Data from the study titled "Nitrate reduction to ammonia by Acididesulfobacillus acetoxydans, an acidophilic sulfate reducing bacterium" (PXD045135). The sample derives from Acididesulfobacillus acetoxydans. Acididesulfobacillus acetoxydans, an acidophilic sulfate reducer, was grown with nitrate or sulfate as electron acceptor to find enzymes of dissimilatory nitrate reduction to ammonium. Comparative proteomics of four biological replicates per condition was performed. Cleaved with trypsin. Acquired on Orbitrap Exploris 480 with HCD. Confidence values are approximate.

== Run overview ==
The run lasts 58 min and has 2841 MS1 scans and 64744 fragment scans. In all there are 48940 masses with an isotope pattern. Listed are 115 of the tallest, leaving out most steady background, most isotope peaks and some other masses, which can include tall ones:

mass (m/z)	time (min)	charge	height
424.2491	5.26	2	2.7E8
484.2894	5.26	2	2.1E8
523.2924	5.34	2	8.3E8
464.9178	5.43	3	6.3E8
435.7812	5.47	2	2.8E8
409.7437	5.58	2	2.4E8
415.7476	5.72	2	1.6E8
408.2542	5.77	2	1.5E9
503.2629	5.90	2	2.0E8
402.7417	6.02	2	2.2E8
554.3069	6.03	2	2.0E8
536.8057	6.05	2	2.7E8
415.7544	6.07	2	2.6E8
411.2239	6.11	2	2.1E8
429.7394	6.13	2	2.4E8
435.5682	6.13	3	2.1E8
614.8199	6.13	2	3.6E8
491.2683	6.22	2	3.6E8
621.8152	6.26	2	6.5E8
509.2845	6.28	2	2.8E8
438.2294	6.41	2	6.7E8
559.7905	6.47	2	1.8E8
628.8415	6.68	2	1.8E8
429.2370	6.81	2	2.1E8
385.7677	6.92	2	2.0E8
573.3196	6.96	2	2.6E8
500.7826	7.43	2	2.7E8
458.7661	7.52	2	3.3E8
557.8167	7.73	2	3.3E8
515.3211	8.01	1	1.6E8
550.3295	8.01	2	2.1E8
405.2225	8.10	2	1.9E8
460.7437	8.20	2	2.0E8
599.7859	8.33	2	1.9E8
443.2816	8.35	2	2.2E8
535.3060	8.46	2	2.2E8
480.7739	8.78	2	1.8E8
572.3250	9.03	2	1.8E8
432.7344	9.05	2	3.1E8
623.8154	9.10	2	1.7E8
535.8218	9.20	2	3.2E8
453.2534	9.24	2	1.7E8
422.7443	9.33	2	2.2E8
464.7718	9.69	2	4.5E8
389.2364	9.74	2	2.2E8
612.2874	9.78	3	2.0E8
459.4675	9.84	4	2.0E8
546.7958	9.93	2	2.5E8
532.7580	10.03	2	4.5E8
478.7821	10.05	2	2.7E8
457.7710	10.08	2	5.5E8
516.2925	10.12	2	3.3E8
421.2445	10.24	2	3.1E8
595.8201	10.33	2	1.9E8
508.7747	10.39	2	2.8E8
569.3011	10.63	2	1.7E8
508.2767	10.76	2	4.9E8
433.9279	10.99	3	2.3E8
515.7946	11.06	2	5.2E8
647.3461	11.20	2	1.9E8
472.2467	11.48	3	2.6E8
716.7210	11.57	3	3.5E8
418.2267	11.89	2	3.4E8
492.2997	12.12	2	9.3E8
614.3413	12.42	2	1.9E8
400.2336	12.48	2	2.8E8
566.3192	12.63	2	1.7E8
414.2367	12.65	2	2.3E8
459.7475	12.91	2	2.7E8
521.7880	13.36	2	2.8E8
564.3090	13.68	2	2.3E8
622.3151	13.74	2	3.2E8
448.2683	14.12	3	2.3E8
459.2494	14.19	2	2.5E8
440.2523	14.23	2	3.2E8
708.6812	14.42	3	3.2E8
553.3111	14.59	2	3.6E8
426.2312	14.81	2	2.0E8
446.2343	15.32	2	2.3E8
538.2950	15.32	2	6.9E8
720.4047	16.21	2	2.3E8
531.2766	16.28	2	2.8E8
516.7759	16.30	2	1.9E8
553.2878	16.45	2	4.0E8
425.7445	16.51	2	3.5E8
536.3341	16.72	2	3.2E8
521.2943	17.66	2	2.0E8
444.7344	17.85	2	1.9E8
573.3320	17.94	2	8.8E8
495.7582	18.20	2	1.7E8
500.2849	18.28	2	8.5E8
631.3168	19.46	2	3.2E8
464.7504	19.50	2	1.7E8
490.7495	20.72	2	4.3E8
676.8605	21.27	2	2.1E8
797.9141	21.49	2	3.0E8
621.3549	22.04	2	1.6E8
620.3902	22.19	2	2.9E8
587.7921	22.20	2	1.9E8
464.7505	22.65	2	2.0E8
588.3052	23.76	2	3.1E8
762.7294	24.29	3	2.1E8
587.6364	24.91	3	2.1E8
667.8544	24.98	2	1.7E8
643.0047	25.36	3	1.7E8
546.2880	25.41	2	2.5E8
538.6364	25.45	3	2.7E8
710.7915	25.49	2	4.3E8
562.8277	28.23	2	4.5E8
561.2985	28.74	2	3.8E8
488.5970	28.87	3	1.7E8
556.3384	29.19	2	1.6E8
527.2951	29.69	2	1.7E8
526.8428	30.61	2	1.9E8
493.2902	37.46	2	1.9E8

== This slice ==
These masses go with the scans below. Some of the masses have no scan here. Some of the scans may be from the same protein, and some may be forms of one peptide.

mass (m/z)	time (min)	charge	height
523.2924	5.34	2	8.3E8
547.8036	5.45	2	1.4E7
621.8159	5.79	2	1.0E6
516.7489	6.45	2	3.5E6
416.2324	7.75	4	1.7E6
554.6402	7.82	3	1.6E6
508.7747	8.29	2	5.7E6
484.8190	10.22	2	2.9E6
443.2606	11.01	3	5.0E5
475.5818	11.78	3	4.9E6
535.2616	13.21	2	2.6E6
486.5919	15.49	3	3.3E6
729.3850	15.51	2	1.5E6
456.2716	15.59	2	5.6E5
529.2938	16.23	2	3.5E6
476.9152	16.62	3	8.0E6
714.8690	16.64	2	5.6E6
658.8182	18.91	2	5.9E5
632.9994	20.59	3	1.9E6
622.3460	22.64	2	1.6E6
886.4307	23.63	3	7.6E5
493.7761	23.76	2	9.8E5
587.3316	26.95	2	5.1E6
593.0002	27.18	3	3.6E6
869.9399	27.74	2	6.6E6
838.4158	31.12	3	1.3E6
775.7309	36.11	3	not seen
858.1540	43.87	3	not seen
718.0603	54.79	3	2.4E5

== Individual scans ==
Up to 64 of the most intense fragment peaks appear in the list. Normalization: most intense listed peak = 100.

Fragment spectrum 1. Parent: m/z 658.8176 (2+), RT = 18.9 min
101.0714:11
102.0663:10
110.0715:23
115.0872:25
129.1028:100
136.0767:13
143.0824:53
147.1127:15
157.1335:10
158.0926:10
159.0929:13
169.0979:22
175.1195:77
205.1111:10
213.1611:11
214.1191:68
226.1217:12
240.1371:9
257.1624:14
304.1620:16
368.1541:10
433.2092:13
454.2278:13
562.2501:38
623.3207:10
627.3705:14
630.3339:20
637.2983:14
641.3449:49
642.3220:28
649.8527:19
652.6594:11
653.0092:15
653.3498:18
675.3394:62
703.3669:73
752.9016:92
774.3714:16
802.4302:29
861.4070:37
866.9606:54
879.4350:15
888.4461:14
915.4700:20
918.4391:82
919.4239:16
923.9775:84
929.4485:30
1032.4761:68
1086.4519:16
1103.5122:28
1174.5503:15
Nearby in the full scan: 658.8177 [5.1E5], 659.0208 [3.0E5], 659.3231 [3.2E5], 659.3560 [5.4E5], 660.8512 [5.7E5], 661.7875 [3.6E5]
Fragment matches:
  175.1195 y1
  304.1620 y2
  433.2092 y3
  562.2501 y4
  675.3394 y5
  861.4070 y6
  918.4391 y7
  1032.4761 y8
  1103.5122 y9
  1174.5503 y10
  143.0824 b2
  214.1191 b3
  158.0926 y1-NH3
  115.0872 a2
  159.0929 immonium W
Suggested sequence: AAAANGWIEEER
How sure: 99%
Could also be: none
Protein: Delta-aminolevulinic acid dehydratase (DEACI_2420, A0A8S0WGB8)

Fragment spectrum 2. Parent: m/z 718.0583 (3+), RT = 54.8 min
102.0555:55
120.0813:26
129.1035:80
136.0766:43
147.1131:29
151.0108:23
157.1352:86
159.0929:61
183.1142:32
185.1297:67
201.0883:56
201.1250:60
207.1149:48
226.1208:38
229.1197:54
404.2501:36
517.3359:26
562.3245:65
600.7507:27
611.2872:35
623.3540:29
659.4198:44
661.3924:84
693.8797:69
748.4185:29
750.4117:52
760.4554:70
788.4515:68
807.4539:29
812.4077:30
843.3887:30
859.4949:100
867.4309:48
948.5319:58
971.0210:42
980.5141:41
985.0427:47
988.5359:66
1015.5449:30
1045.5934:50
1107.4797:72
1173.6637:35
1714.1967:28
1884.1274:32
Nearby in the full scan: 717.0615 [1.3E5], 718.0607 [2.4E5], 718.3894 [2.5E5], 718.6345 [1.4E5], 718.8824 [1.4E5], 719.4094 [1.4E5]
Fragment matches:
  147.1131 y1
  404.2501 y4
  517.3359 y5
  659.4198 y7
  788.4515 y8
  859.4949 y9
  988.5359 y10
  229.1197 b2
  867.4309 b8
  980.5141 b9
  129.1035 y1-H2O
  102.0555 a1
  201.1250 a2
  623.3540 internal PQVQGI
Suggested sequence: EVEPQVQGILAEAEAALSGLK
How sure: 99%
Could also be: none
Protein: Formiminotransferase-cyclodeaminase protein (DEACI_2511, A0A8S0WZR2)
Likely interfering peptide: IAWEEAEHASKFAELLGEVVVADTKK [z=4] - b2 185.1297, y5 562.3245, y6 661.3924, y7 760.4554, y10 1045.5934

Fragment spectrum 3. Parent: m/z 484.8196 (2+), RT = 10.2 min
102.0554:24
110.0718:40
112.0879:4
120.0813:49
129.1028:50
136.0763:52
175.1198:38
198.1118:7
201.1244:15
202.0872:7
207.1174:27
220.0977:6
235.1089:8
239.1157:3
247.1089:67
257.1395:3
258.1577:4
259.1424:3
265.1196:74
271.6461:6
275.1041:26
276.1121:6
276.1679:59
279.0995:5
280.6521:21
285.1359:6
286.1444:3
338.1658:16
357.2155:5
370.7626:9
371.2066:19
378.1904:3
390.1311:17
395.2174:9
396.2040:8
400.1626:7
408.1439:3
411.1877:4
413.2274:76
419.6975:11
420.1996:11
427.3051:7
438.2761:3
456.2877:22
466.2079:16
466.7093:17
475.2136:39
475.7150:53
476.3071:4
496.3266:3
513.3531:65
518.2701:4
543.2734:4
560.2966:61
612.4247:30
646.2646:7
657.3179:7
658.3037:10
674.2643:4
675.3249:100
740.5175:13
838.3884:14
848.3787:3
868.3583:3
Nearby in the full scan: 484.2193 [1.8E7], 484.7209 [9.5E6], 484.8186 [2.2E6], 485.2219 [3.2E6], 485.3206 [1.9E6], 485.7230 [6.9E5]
Fragment matches:
  175.1198 y1
  513.3531 y4
  612.4247 y5
  740.5175 y6
  370.7626 y6^2
  427.3051 y7^2
  357.2155 b3
  456.2877 b4
  496.3266 y4-NH3
  438.2761 b4-H2O
  201.1244 a2
  476.3071 p-NH3^2
  112.0879 immonium R-NH3
Suggested sequence: DLKVPLKR
How sure: 99%
Could also be: none
Protein: CoA binding domain protein (DEACI_2544, A0A8S0W3Y1)
Likely interfering peptide: EYDFHTR [z=2] - y2 276.1679, b3 408.1439, y3 413.2274, y4 560.2966, y5 675.3249, y6 838.3884

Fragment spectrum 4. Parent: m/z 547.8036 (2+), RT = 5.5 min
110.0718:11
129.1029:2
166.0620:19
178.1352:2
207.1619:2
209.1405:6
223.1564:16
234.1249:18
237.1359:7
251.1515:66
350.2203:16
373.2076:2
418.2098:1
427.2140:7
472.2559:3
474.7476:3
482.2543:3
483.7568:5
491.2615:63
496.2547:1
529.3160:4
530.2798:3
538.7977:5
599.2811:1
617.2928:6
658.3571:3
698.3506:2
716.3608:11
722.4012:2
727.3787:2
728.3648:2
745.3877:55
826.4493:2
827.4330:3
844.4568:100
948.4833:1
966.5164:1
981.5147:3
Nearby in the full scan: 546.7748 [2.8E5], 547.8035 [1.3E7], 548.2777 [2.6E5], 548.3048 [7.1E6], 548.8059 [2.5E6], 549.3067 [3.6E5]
Fragment matches:
  373.2076 y3
  529.3160 y4
  658.3571 y5
  745.3877 y6
  844.4568 y7
  981.5147 y8
  491.2615 y8^2
  251.1515 b2
  350.2203 b3
  722.4012 b6
  948.4833 b8
  474.7476 b8^2
  129.1029 y1-H2O
  727.3787 y6-H2O
  728.3648 y6-NH3
  826.4493 y7-H2O
  827.4330 y7-NH3
  482.2543 y8-H2O^2
  223.1564 a2
  538.7977 p-H2O^2
  209.1405 internal HV-CO
  237.1359 internal HV
  472.2559 internal VSER
  110.0718 immonium H
Suggested sequence: LHVSERPEK
How sure: 99%
Could also be: none
Protein: Maebl (DEACI_1944, A0A8S0WQ07)

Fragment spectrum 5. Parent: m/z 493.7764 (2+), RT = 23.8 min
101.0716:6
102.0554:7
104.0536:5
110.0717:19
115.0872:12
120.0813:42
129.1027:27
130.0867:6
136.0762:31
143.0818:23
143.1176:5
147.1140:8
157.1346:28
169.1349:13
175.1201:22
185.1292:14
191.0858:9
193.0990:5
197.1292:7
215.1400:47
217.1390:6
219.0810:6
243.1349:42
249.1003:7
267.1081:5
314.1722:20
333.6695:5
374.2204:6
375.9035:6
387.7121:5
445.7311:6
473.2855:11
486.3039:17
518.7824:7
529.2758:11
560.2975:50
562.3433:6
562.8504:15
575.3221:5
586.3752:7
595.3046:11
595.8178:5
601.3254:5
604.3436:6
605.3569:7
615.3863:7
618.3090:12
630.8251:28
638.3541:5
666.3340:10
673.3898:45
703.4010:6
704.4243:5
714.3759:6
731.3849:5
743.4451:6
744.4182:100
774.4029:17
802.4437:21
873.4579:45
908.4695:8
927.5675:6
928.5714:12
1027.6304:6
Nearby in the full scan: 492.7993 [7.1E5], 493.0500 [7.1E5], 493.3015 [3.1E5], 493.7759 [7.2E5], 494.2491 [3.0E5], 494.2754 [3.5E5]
Fragment matches:
  175.1201 y1
  374.2204 y3
  560.2975 y4
  744.4182 y6
  873.4579 y7
  243.1349 b2
  314.1722 b3
  215.1400 a2
  101.0716 immonium Q
  102.0554 immonium E
Suggested sequence: IEALWQAR
How sure: 99%
Could also be: none
Protein: Multifunctional fusion protein (aroK, A0A8S0WYP1)

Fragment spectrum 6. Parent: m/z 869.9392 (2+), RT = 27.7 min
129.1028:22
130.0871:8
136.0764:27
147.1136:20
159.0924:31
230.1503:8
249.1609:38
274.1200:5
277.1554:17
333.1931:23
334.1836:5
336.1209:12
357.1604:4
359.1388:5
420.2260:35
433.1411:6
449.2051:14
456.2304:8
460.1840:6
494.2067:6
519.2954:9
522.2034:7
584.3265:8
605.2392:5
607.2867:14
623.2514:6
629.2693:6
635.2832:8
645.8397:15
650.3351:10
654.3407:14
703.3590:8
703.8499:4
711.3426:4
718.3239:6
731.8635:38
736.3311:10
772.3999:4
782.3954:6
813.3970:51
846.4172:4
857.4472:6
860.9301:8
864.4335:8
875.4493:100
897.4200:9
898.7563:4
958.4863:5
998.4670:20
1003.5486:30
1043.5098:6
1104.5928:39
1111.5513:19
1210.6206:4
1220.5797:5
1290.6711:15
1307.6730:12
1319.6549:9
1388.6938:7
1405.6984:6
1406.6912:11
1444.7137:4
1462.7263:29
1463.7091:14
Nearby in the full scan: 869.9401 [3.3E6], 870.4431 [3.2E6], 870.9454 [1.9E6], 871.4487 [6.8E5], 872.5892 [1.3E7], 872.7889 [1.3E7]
Fragment matches:
  147.1136 y1
  333.1931 y2
  420.2260 y3
  519.2954 y4
  650.3351 y5
  875.4493 y7
  1003.5486 y8
  1104.5928 y9
  1290.6711 y10
  645.8397 y10^2
  1405.6984 y11
  703.3590 y11^2
  1462.7263 y12
  731.8635 y12^2
  813.3970 y13^2
  277.1554 b2
  449.2051 b4
  635.2832 b5
  736.3311 b6
  864.4335 b7
  1220.5797 b10
  1319.6549 b11
  1406.6912 b12
  703.8499 b12^2
  129.1028 y1-H2O
  130.0871 y1-NH3
  857.4472 y7-H2O
  1444.7137 y12-H2O
  718.3239 b6-H2O
  846.4172 b7-H2O
  249.1609 a2
  607.2867 a5
  860.9301 p-H2O^2
  230.1503 internal TK
  274.1200 internal SW
  336.1209 internal YGD
  357.1604 internal PQM
  359.1388 internal GDW
  456.2304 internal PQMV
  460.1840 internal GDWT
  522.2034 internal YGDW
  136.0764 immonium Y
  159.0924 immonium W
Suggested sequence: IYGDWTKPQMVSWK
How sure: 99%
Could also be: none
Protein: Maebl (DEACI_1944, A0A8S0WQ07)

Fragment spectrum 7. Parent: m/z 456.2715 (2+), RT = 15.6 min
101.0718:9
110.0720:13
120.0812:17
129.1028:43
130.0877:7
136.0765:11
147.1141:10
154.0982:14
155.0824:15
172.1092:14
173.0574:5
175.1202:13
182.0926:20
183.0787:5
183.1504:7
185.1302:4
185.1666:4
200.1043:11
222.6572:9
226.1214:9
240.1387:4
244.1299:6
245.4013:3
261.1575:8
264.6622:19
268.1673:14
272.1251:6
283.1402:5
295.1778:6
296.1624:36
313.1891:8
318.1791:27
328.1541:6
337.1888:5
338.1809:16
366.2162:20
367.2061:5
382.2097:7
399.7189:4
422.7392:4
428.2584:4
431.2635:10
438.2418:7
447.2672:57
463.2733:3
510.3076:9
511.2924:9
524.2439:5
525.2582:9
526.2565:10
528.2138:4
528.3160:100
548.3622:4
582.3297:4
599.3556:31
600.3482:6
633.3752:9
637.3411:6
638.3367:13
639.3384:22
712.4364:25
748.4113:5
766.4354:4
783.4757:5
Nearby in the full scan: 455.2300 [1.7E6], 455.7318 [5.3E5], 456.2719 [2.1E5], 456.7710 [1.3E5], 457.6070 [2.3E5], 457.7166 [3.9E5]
Fragment matches:
  147.1141 y1
  261.1575 y2
  318.1791 y3
  431.2635 y4
  528.3160 y5
  264.6622 y5^2
  599.3556 y6
  712.4364 y7
  783.4757 y8
  200.1043 b2
  313.1891 b3
  129.1028 y1-H2O
  130.0877 y1-NH3
  244.1299 y2-NH3
  511.2924 y5-NH3
  582.3297 y6-NH3
  182.0926 b2-H2O
  183.0787 b2-NH3
  295.1778 b3-H2O
  296.1624 b3-NH3
  366.2162 b4-H2O
  463.2733 b5-H2O
  633.3752 b7-H2O
  101.0718 a1
  172.1092 a2
  447.2672 p-H2O^2
  185.1302 internal AL
  268.1673 internal PIG
  382.2097 internal PIGN
Suggested sequence: QALAPIGNK
How sure: 99%
Could also be: none
Protein: Formiminotransferase-cyclodeaminase protein (DEACI_2511, A0A8S0WZR2)

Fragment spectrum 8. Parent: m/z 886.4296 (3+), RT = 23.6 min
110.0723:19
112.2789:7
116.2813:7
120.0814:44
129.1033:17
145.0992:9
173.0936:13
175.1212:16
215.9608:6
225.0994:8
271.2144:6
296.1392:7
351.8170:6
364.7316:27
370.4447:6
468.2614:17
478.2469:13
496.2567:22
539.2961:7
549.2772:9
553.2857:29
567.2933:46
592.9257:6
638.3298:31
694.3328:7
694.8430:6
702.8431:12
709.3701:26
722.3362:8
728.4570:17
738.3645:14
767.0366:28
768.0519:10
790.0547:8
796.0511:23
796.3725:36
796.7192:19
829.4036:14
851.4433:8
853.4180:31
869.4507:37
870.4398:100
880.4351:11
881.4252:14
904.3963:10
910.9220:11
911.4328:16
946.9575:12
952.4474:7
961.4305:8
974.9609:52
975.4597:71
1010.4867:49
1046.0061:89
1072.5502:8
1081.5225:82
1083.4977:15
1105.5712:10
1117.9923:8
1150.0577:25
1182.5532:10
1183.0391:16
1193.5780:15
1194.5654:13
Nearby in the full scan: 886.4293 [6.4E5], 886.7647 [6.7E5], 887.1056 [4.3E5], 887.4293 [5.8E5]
Fragment matches:
  175.1212 y1
  728.4570 y7
  364.7316 y7^2
  1105.5712 y10
  553.2857 y10^2
  702.8431 y13^2
  738.3645 y14^2
  853.4180 y16^2
  910.9220 y17^2
  974.9609 y19^2
  1010.4867 y20^2
  1046.0061 y21^2
  1081.5225 y22^2
  1150.0577 y23^2
  1193.5780 y24^2
  796.0511 y24^3
  173.0936 b2
  496.2567 b5
  567.2933 b6
  638.3298 b7
  709.3701 b8
  952.4474 b11
  1083.4977 b12
  1182.5532 b13
  694.3328 y13-NH3^2
  478.2469 b5-H2O
  549.2772 b6-H2O
  145.0992 a2
  468.2614 a5
  539.2961 a6
  880.4351 p-H2O^3
  225.0994 internal SH
  296.1392 internal SHA
  110.0723 immonium H
  975.4597 y19^2 isotope
Suggested sequence: TAVSHAAAGADMVAPSDMMDGRVGAIR
How sure: 99%
Could also be: none
Protein: Delta-aminolevulinic acid dehydratase (DEACI_2420, A0A8S0WGB8)

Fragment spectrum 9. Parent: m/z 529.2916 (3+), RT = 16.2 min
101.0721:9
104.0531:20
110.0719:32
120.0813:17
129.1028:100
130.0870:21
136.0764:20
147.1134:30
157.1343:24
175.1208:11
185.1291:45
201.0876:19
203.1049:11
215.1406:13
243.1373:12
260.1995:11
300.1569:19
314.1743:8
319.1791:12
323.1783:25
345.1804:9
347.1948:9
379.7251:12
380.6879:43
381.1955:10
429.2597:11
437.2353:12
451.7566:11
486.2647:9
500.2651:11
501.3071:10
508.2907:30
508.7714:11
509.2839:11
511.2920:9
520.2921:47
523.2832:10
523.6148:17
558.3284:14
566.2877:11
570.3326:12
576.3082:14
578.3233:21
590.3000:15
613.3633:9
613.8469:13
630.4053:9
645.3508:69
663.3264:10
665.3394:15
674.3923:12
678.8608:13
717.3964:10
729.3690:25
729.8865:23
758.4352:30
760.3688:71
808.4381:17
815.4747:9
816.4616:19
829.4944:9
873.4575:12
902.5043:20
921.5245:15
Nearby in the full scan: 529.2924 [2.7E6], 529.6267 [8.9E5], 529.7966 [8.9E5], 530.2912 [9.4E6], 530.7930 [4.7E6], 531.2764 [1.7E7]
Fragment matches:
  147.1134 y1
  260.1995 y2
  570.3326 y4
  808.4381 y6
  921.5245 y7
  578.3233 y9^2
  678.8608 y11^2
  665.3394 b6
  508.7714 b9^2
  590.3000 b10^2
  129.1028 y1-H2O
  130.0870 y1-NH3
  300.1569 b3-NH3
  523.2832 p-H2O^3
  523.6148 p-NH3^3
  110.0719 immonium H
  120.0813 immonium F
  136.0764 immonium Y
Suggested sequence: KTSNPHITHYFIK
How sure: 99%
Could also be: none
Protein: Maebl (DEACI_1944, A0A8S0WQ07)

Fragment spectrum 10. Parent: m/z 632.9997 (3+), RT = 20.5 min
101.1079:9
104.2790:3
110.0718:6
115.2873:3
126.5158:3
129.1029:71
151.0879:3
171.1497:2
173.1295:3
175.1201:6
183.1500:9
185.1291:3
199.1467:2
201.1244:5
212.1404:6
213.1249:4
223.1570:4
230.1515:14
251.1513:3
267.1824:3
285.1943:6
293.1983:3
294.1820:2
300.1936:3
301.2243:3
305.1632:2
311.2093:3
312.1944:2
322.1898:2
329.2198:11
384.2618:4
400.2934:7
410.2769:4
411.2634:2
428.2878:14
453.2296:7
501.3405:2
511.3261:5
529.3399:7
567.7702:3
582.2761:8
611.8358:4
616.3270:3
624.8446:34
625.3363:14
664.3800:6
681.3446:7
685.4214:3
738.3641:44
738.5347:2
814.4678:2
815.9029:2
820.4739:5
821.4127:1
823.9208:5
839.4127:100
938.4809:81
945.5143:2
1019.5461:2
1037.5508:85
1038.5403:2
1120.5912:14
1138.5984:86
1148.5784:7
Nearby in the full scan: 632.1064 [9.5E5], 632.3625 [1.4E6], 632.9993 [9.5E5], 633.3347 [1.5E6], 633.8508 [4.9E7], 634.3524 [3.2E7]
Fragment matches:
  175.1201 y1
  664.3800 y5
  820.4739 y7
  823.9208 y14^2
  251.1513 b2
  567.7702 b10^2
  223.1570 a2
  101.1079 immonium K
  110.0718 immonium H
Suggested sequence: HIFDEIANHGVPTYKR
How sure: 90%
Could also be: none
Protein: Maebl (DEACI_1944, A0A8S0WQ07)
Likely interfering peptide: KTVVTGVEMFR [z=2] - b2 230.1515, y2 322.1898, b3 329.2198, b4 428.2878, y3 453.2296, b5 529.3399, y4 582.2761, y5 681.3446, y6 738.3641, b8 814.4678, y7 839.4127, y8 938.4809, b9 945.5143, y9 1037.5508, y10 1138.5984

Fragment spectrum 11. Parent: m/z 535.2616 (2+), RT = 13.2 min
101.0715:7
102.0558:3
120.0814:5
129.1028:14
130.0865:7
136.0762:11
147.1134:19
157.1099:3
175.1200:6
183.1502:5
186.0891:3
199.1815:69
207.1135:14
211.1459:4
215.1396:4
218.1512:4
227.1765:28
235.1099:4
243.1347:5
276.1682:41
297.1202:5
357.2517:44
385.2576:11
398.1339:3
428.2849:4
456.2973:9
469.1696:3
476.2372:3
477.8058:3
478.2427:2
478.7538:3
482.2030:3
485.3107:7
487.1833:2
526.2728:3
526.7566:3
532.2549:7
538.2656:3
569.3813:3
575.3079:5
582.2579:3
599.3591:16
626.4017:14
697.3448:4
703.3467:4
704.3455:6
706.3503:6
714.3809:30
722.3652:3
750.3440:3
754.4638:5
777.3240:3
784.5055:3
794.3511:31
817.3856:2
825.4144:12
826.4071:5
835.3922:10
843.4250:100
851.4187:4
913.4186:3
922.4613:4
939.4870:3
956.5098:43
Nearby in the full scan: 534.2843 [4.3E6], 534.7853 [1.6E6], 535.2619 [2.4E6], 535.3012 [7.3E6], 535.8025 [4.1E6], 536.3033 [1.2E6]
Fragment matches:
  175.1200 y1
  276.1682 y2
  538.2656 y4
  750.3440 y6
  913.4186 y7
  532.2549 b4
  794.3511 b6
  157.1099 y1-H2O
  777.3240 b6-NH3
  120.0814 immonium F
  136.0762 immonium Y
Suggested sequence: RYPDFDTR
How sure: 99%
Could also be: none
Protein: Maebl (DEACI_1944, A0A8S0WQ07)
Likely interfering peptide: ILEDNGAPIK [z=2] - y1 147.1134, b2 227.1765, y3 357.2517, y5 485.3107, y6 599.3591, y7 714.3809, y8 843.4250, y9 956.5098

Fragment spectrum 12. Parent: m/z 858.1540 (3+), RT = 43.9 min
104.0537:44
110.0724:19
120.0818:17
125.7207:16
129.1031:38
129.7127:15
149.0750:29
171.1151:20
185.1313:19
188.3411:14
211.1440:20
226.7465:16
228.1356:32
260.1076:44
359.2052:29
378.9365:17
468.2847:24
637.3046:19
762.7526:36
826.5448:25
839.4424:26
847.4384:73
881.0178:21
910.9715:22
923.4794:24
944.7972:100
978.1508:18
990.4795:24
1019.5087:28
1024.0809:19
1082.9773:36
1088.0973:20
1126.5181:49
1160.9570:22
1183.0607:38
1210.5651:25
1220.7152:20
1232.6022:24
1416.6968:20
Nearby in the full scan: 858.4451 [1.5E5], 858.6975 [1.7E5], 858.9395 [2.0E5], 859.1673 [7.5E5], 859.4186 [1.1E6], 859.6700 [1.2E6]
Fragment matches:
  826.5448 y8
  1220.7152 y12
  881.0178 y17^2
  1088.0973 y21^2
  171.1151 b2
  1126.5181 b11
  129.1031 y1-H2O
  110.0724 immonium H
Suggested sequence: VAVQEGDIANELLASVHPLTIVGVK
How sure: 90%
Could also be: none
Protein: histidine kinase (DEACI_2554, A0A8S0WPF4)

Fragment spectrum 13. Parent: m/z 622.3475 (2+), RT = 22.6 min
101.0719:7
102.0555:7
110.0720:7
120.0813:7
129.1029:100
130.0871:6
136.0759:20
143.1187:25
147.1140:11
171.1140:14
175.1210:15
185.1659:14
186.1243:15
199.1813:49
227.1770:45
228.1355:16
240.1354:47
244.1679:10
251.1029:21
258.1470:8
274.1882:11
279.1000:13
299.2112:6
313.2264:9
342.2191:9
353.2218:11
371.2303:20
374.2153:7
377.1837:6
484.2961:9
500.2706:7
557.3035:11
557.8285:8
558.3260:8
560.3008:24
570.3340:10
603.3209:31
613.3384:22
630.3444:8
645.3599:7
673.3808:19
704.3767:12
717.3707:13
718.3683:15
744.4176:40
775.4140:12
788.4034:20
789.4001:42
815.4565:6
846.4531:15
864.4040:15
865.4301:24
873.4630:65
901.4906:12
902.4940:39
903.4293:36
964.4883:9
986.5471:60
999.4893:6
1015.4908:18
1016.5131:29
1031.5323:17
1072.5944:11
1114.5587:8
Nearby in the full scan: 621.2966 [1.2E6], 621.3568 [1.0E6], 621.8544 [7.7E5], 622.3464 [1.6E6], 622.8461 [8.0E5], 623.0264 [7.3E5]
Relative to scan 5, this peptide measures about 257.14 Da heavier. Recurring here: that scan's y1, y3, y4, y6 and y7. Moved by the same mass: that scan's b2 to 500.2706 (b4 here).
Fragment matches:
  175.1210 y1
  374.2153 y3
  560.3008 y4
  673.3808 y5
  744.4176 y6
  873.4630 y7
  986.5471 y8
  557.8285 y9^2
  258.1470 b2
  371.2303 b3
  500.2706 b4
  240.1354 b2-H2O
  353.2218 b3-H2O
  102.0555 a1
  613.3384 p-H2O^2
  101.0719 immonium Q
  558.3260 y9^2 isotope
Suggested sequence: EKIEALWQAR
How sure: 99%
Could also be: none
Protein: Multifunctional fusion protein (aroK, A0A8S0WYP1)
Likely interfering peptide: GIGILASNGGNIR [z=2] - b2 171.1140, b3 228.1355, y7 717.3707, y8 788.4034, y9 901.4906

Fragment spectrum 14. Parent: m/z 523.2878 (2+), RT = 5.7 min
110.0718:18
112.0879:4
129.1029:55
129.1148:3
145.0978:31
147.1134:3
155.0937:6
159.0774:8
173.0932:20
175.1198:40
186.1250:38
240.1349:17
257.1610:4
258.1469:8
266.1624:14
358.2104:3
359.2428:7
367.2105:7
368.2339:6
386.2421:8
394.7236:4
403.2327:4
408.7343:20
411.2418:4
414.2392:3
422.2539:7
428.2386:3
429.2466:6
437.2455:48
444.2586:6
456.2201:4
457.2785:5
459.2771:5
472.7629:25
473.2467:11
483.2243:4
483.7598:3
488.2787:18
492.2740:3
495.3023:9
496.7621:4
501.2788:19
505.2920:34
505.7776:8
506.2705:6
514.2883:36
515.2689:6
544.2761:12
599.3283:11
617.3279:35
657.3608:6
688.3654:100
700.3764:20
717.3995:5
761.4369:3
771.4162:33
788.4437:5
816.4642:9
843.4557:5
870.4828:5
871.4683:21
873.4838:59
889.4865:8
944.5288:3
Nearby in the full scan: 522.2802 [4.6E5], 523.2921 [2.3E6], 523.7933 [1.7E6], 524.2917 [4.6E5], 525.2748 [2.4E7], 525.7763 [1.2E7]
Fragment matches:
  175.1198 y1
  359.2428 y3
  617.3279 y5
  688.3654 y6
  816.4642 y7
  408.7343 y7^2
  873.4838 y8
  437.2455 y8^2
  944.5288 y9
  472.7629 y9^2
  173.0932 b2
  358.2104 b4
  429.2466 b5
  428.2386 y8-H2O^2
  411.2418 b5-H2O
  145.0978 a2
  514.2883 p-H2O^2
  186.1250 internal GK
  257.1610 internal AGK
  112.0879 immonium R-NH3
  129.1148 immonium R
Suggested sequence: TAGKAEELAR
How sure: 99%
Could also be: none
Protein: Multifunctional fusion protein (aroK, A0A8S0WYP1)
Likely interfering peptide: GTVATGRVER [z=2] - b2 159.0774, b3 258.1469, y3 403.2327, y6 717.3995, y7 788.4437, b9 871.4683

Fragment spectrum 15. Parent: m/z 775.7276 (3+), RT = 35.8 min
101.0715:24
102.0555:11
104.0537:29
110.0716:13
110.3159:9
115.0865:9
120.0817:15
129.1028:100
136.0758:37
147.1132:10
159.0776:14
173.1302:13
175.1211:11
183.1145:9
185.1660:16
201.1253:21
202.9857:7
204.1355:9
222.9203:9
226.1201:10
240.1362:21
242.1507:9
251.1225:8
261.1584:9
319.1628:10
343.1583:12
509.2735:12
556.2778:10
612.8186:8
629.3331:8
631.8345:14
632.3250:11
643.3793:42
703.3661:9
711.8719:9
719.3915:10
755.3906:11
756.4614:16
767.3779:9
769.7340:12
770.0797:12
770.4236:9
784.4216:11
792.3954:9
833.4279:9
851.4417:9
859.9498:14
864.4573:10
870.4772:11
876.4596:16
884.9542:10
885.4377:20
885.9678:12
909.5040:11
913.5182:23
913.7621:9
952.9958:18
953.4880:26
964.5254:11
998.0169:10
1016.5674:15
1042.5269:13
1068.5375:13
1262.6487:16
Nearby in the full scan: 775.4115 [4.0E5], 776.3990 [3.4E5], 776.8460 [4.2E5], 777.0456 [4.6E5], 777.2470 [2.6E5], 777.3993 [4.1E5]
Fragment matches:
  147.1132 y1
  509.2735 y4
  1262.6487 y11
  631.8345 y11^2
  859.9498 y15^2
  952.9958 y17^2
  851.4417 b16^2
  129.1028 y1-H2O
  201.1253 y2-NH3
  115.0865 a2
  769.7340 p-H2O^3
  101.0715 immonium Q
  104.0537 immonium M
  120.0817 immonium F
  136.0758 immonium Y
Suggested sequence: AAMFSVDIN[Deamidated]LPQIKDGDYQAK
How sure: 65%
Could also be: none
Protein: Formiminotransferase-cyclodeaminase protein (DEACI_2511, A0A8S0WZR2), if the peptide is right

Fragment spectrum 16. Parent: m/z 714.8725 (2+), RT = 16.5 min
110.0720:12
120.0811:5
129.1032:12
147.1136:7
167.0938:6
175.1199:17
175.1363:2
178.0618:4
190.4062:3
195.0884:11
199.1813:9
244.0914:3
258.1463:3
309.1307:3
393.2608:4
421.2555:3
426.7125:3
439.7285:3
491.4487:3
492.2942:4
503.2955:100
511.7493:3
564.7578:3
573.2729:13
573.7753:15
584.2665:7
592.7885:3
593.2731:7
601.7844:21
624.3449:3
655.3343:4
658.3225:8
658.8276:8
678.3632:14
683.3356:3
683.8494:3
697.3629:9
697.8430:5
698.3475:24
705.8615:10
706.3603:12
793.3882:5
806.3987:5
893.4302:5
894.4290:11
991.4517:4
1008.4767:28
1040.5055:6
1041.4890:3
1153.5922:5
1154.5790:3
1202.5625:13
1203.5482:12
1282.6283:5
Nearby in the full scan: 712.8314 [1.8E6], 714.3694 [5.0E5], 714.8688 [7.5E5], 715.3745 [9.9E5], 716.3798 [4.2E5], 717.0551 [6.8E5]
Fragment matches:
  175.1199 y1
  492.2942 y4
  678.3632 y6
  793.3882 y7
  894.4290 y8
  1008.4767 y9
  573.2729 y10^2
  1202.5625 y11
  601.7844 y11^2
  658.3225 y12^2
  421.2555 b4
  991.4517 y9-NH3
  564.7578 y10-NH3^2
  593.2731 y11-NH3^2
  199.1813 a2
  393.2608 a4
  705.8615 p-H2O^2
  706.3603 p-NH3^2
  167.0938 internal GH-CO
  195.0884 internal GH
  244.0914 internal GEG
  309.1307 internal GHN
  110.0720 immonium H
  120.0811 immonium F
  573.7753 y10^2 isotope
  658.8276 y12^2 isotope
Suggested sequence: LIGHNTDGEGFIR
How sure: 99%
Could also be: none
Protein: Multifunctional fusion protein (aroK, A0A8S0WYP1)

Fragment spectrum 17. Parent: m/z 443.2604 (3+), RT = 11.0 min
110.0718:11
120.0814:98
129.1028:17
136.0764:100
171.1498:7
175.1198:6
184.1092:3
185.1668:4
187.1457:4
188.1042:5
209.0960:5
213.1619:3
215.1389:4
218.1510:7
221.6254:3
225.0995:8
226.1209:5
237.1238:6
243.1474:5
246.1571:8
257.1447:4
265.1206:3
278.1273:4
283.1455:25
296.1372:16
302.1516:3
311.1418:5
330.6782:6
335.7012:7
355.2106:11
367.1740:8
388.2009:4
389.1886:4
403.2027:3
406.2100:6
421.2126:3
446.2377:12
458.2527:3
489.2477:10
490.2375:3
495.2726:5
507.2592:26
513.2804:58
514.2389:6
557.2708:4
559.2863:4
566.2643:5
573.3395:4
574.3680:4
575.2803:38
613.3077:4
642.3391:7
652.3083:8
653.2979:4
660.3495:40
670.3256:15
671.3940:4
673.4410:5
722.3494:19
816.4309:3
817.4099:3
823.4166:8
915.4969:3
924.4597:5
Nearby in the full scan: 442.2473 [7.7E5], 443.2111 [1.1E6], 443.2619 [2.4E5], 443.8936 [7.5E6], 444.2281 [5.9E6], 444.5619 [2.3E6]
Fragment matches:
  175.1198 y1
  246.1571 y2
  188.1042 y3^2
  559.2863 y5
  816.4309 y7
  915.4969 y8
  458.2527 y8^2
  171.1498 a2
Suggested sequence: VVTLVEKSPEAR
How sure: 90%
Could also be: none
Protein: histidine kinase (DEACI_2554, A0A8S0WPF4)
Likely interfering peptide: NKYTYFASHAK [z=3] - y2 218.1510, b2 243.1474, y3 355.2106, b3 406.2100, b4 507.2592, y5 513.2804, y6 660.3495, b5 670.3256, y7 823.4166, y8 924.4597

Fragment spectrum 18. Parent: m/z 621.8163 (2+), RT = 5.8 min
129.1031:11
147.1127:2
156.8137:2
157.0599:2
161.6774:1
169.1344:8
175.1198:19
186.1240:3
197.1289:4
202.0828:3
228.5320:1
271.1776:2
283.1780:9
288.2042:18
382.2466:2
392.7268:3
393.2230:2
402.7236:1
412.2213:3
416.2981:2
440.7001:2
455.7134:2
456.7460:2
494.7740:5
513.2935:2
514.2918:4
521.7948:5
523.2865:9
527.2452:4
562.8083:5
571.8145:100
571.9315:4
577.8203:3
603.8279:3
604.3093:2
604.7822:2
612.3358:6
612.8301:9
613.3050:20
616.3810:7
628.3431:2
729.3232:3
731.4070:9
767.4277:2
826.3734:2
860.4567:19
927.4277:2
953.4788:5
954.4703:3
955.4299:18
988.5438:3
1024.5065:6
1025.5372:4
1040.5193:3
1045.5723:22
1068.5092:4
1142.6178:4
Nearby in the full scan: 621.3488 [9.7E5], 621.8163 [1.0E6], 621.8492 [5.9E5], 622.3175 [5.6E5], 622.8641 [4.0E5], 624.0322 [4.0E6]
Fragment matches:
  175.1198 y1
  288.2042 y2
  628.3431 y5
  392.7268 y6^2
  202.0828 b2
  729.3232 b7
  826.3734 b8
  955.4299 b9
  1068.5092 b10
  271.1776 y2-NH3
  767.4277 y6-NH3
  953.4788 y8-NH3
  1024.5065 y9-NH3
  927.4277 a9
  1040.5193 a10
  613.3050 p-NH3^2
Suggested sequence: NSAGERNPELR
How sure: 99%
Could also be: none
Protein: Predicted metal-binding protein (DUF2103) (DEACI_1822, A0A8S0W7V3)
Likely interfering peptide: VPGKEDAELKR [z=2] - b2 197.1289, b4 382.2466, y3 416.2981, y5 616.3810, y6 731.4070, y8 988.5438, y9 1045.5723, y10 1142.6178

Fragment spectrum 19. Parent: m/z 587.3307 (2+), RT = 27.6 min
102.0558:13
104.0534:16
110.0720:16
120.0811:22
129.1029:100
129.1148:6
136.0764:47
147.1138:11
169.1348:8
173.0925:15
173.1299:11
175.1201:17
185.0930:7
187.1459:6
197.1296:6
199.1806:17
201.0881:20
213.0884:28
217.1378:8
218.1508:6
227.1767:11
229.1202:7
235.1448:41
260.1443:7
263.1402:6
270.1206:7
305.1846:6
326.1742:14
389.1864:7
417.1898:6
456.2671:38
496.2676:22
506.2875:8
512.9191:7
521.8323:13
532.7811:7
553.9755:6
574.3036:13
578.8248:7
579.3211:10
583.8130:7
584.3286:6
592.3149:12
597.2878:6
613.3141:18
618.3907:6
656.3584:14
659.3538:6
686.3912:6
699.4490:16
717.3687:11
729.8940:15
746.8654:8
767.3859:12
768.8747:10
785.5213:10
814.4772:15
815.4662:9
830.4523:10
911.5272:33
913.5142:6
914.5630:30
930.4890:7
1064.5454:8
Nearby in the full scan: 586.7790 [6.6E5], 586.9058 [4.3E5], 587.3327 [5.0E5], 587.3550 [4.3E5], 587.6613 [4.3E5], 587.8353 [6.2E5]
Fragment matches:
  147.1138 y1
  305.1846 y3
  699.4490 y7
  814.4772 y8
  911.5272 y9
  456.2671 y9^2
  263.1402 b2
  129.1029 y1-H2O
  235.1448 a2
  578.8248 p-NH3^2
  326.1742 internal PDL
  136.0764 immonium Y
  579.3211 p-NH3^2 isotope
Suggested sequence: VYPDLPALTGK
How sure: 98%
Could also be: none
Protein: CoA binding domain protein (DEACI_2544, A0A8S0W3Y1)

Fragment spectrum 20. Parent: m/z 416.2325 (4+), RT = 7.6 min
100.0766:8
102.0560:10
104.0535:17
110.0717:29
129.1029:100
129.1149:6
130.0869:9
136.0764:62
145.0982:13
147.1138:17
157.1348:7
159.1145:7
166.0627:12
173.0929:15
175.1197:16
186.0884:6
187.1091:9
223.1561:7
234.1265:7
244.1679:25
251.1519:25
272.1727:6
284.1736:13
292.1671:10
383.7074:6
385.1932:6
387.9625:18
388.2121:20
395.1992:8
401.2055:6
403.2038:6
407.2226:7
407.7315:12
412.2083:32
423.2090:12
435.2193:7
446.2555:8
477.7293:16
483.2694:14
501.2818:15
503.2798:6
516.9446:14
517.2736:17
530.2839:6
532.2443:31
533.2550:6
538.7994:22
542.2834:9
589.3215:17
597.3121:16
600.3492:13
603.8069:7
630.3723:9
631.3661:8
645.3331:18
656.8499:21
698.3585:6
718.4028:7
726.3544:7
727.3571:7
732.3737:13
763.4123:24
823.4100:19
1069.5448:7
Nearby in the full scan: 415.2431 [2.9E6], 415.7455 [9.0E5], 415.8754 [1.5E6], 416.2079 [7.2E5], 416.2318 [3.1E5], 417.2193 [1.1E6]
Fragment matches:
  147.1138 y1
  244.1679 y2
  656.8499 y11^2
  516.9446 y13^3
  387.9625 y13^4
  251.1519 b2
  538.7994 b9^2
  129.1029 y1-H2O
  130.0869 y1-NH3
  530.2839 b9-NH3^2
  223.1561 a2
  102.0560 immonium E
  110.0717 immonium H
  129.1149 immonium R
  388.2121 y13^4 isotope
Suggested sequence: LHVSERPEKQDVPK
How sure: 90%
Could also be: none
Protein: Maebl (DEACI_1944, A0A8S0WQ07)

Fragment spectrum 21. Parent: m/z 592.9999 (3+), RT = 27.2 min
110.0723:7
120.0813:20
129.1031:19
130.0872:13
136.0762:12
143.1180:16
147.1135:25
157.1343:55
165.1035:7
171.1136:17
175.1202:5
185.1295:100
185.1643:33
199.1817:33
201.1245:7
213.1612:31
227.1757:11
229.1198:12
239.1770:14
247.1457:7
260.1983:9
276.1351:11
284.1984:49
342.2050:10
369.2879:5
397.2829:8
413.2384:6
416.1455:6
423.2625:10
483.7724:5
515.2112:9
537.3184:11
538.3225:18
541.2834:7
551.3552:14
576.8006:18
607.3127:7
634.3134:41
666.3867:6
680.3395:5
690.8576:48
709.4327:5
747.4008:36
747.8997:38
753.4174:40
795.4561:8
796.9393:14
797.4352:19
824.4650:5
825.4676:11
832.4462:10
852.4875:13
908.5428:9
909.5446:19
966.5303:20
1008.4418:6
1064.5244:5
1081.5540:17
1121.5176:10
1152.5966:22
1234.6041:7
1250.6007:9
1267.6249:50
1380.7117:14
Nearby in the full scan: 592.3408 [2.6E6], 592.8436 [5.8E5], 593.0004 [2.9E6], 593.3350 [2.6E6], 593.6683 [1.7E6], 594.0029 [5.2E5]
Fragment matches:
  147.1135 y1
  260.1983 y2
  423.2625 y3
  551.3552 y4
  666.3867 y5
  753.4174 y6
  852.4875 y7
  966.5303 y8
  483.7724 y8^2
  1081.5540 y9
  541.2834 y9^2
  1152.5966 y10
  576.8006 y10^2
  1267.6249 y11
  634.3134 y11^2
  1380.7117 y12
  690.8576 y12^2
  747.4008 y13^2
  796.9393 y14^2
  832.4462 y15^2
  185.1295 b2
  284.1984 b3
  397.2829 b4
  129.1031 y1-H2O
  130.0872 y1-NH3
  1064.5244 y9-NH3
  1250.6007 y11-NH3
  157.1343 a2
  369.2879 a4
  143.1180 internal AV-CO
  171.1136 internal AV
  185.1643 internal VL-CO
  199.1817 internal LI-CO
  201.1245 internal ID-CO
  213.1612 internal VL
  227.1757 internal LI
  229.1198 internal ID
  342.2050 internal LID
  413.2384 internal LIDA
  416.1455 internal DADN
  136.0762 immonium Y
  747.8997 y13^2 isotope
  797.4352 y14^2 isotope
Suggested sequence: IAVLIDADNVSDKYIK
How sure: 99%
Could also be: none
Protein: Maebl (DEACI_1944, A0A8S0WQ07)

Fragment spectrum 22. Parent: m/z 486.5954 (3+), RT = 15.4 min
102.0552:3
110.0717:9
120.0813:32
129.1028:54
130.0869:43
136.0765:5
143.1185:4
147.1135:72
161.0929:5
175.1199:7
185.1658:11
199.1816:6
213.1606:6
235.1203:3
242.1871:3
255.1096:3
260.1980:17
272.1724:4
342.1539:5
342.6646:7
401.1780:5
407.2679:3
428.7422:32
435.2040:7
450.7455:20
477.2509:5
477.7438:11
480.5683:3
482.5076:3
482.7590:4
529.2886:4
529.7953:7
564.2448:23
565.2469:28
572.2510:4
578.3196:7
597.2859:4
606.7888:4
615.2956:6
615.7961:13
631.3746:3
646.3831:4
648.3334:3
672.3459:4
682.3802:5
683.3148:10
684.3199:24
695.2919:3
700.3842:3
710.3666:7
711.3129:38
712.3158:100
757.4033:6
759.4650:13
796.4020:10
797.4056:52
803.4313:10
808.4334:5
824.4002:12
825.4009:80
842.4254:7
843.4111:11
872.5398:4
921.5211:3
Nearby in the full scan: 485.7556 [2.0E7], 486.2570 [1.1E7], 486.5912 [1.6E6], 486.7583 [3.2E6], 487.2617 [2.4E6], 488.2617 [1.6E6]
Against scan 9, this peptide measures about 128.09 Da lighter. The peaks in common include scan 9's y1, y2, y6, y7 and y9^2.
Fragment matches:
  147.1135 y1
  260.1980 y2
  407.2679 y3
  808.4334 y6
  921.5211 y7
  529.7953 y8^2
  578.3196 y9^2
  129.1028 y1-H2O
  130.0869 y1-NH3
  242.1871 y2-H2O
  161.0929 a2
  110.0717 immonium H
  120.0813 immonium F
  136.0765 immonium Y
Suggested sequence: TSNPHITHYFIK
How sure: 99%
Could also be: none
Protein: Maebl (DEACI_1944, A0A8S0WQ07)

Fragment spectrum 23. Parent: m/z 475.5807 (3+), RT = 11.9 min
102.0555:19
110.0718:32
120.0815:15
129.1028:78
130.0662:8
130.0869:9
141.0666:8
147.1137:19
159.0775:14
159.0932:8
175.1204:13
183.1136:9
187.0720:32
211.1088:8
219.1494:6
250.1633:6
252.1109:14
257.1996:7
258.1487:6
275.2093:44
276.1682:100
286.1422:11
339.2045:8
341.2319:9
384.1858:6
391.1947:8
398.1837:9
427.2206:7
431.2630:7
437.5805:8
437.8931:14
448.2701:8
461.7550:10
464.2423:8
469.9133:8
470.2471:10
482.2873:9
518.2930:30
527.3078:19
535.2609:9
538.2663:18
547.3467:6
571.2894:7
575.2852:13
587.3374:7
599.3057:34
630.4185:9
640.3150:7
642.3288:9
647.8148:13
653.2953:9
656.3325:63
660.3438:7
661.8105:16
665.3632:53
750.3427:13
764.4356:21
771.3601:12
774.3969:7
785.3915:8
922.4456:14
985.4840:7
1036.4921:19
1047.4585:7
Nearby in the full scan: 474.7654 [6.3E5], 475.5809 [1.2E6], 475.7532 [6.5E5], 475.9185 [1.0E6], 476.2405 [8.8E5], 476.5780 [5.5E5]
Compared with scan 11, this peptide measures about 355.21 Da heavier. The peaks in common include that scan's y1, y2, y4 and y6.
Fragment matches:
  175.1204 y1
  276.1682 y2
  391.1947 y3
  538.2663 y4
  653.2953 y5
  750.3427 y6
  535.2609 y8^2
  599.3057 y9^2
  656.3325 y10^2
  575.2852 b9^2
  647.8148 y10-NH3^2
  211.1088 b2-NH3
  339.2045 b3-NH3
  469.9133 p-NH3^3
  448.2701 internal KRY
  120.0815 immonium F
  470.2471 p-NH3^3 isotope
Suggested sequence: LNKRYPDFDTR
How sure: 99%
Could also be: none
Protein: Maebl (DEACI_1944, A0A8S0WQ07)
Likely interfering peptide: RIAWEEAEHASK [z=3] - y1 147.1137, b3 341.2319, y5 571.2894, y6 642.3288, b8 985.4840

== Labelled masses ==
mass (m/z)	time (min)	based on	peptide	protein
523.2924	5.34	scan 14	TAGKAEELAR	aroK
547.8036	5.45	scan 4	LHVSERPEK	Maebl (A0A8S0WQ07)
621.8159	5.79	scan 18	NSAGERNPELR	Predicted metal-binding protein (DUF2103) (A0A8S0W7V3)
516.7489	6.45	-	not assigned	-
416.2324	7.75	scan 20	LHVSERPEKQDVPK	Maebl (A0A8S0WQ07)
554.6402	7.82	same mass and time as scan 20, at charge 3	LHVSERPEKQDVPK	Maebl (A0A8S0WQ07)
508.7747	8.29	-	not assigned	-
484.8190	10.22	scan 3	DLKVPLKR	CoA binding domain protein (A0A8S0W3Y1)
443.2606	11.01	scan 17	VVTLVEKSPEAR	histidine kinase (A0A8S0WPF4)
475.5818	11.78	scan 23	LNKRYPDFDTR	Maebl (A0A8S0WQ07)
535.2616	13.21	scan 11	RYPDFDTR	Maebl (A0A8S0WQ07)
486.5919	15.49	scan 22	TSNPHITHYFIK	Maebl (A0A8S0WQ07)
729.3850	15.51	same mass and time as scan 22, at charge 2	TSNPHITHYFIK	Maebl (A0A8S0WQ07)
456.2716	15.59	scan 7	QALAPIGNK	Formiminotransferase-cyclodeaminase protein (A0A8S0WZR2)
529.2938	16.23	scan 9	KTSNPHITHYFIK	Maebl (A0A8S0WQ07)
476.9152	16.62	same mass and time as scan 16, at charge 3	LIGHNTDGEGFIR	aroK
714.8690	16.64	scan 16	LIGHNTDGEGFIR	aroK
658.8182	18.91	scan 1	AAAANGWIEEER	Delta-aminolevulinic acid dehydratase (A0A8S0WGB8)
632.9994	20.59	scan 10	HIFDEIANHGVPTYKR	Maebl (A0A8S0WQ07)
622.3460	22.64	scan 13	EKIEALWQAR	aroK
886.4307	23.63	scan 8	TAVSHAAAGADMVAPSDMMDGRVGAIR	Delta-aminolevulinic acid dehydratase (A0A8S0WGB8)
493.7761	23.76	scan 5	IEALWQAR	aroK
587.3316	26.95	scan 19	VYPDLPALTGK	CoA binding domain protein (A0A8S0W3Y1)
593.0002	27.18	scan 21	IAVLIDADNVSDKYIK	Maebl (A0A8S0WQ07)
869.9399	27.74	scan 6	IYGDWTKPQMVSWK	Maebl (A0A8S0WQ07)
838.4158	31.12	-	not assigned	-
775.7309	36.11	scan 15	AAMFSVDIN[Deamidated]LPQIKDGDYQAK (uncertain)	Formiminotransferase-cyclodeaminase protein (A0A8S0WZR2), if the peptide is right
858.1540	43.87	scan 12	VAVQEGDIANELLASVHPLTIVGVK	histidine kinase (A0A8S0WPF4)
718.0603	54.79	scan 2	EVEPQVQGILAEAEAALSGLK	Formiminotransferase-cyclodeaminase protein (A0A8S0WZR2)

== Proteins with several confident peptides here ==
- Scans 1 and 8: 2 peptides of Delta-aminolevulinic acid dehydratase (DEACI_2420, A0A8S0WGB8). These scans cover residues 149-175 and 281-292 of its 324 residues.
- Scans 2 and 7: 2 peptides of Formiminotransferase-cyclodeaminase protein (DEACI_2511, A0A8S0WZR2). These scans cover residues 57-77 and 137-145 of its 211 residues. Scan 15 may belong here too.
- Scans 3 and 19: 2 peptides of CoA binding domain protein (DEACI_2544, A0A8S0W3Y1). These scans cover residues 63-73 and 151-158 of its 160 residues.
- Scans 4, 6, 9, 10, 11, 20, 21, 22 and 23: 9 peptides of Maebl (DEACI_1944, A0A8S0WQ07). These scans cover residues 7-52, 153-166, 202-212 and 235-247 of its 253 residues.
- Scans 5, 13, 14 and 16: 4 peptides of Multifunctional fusion protein (aroK, A0A8S0WYP1). These scans cover residues 96-108, 151-160 and 408-417 of its 467 residues.
- Scans 12 and 17: 2 peptides of histidine kinase (DEACI_2554, A0A8S0WPF4). These scans cover residues 156-180 and 537-548 of its 682 residues.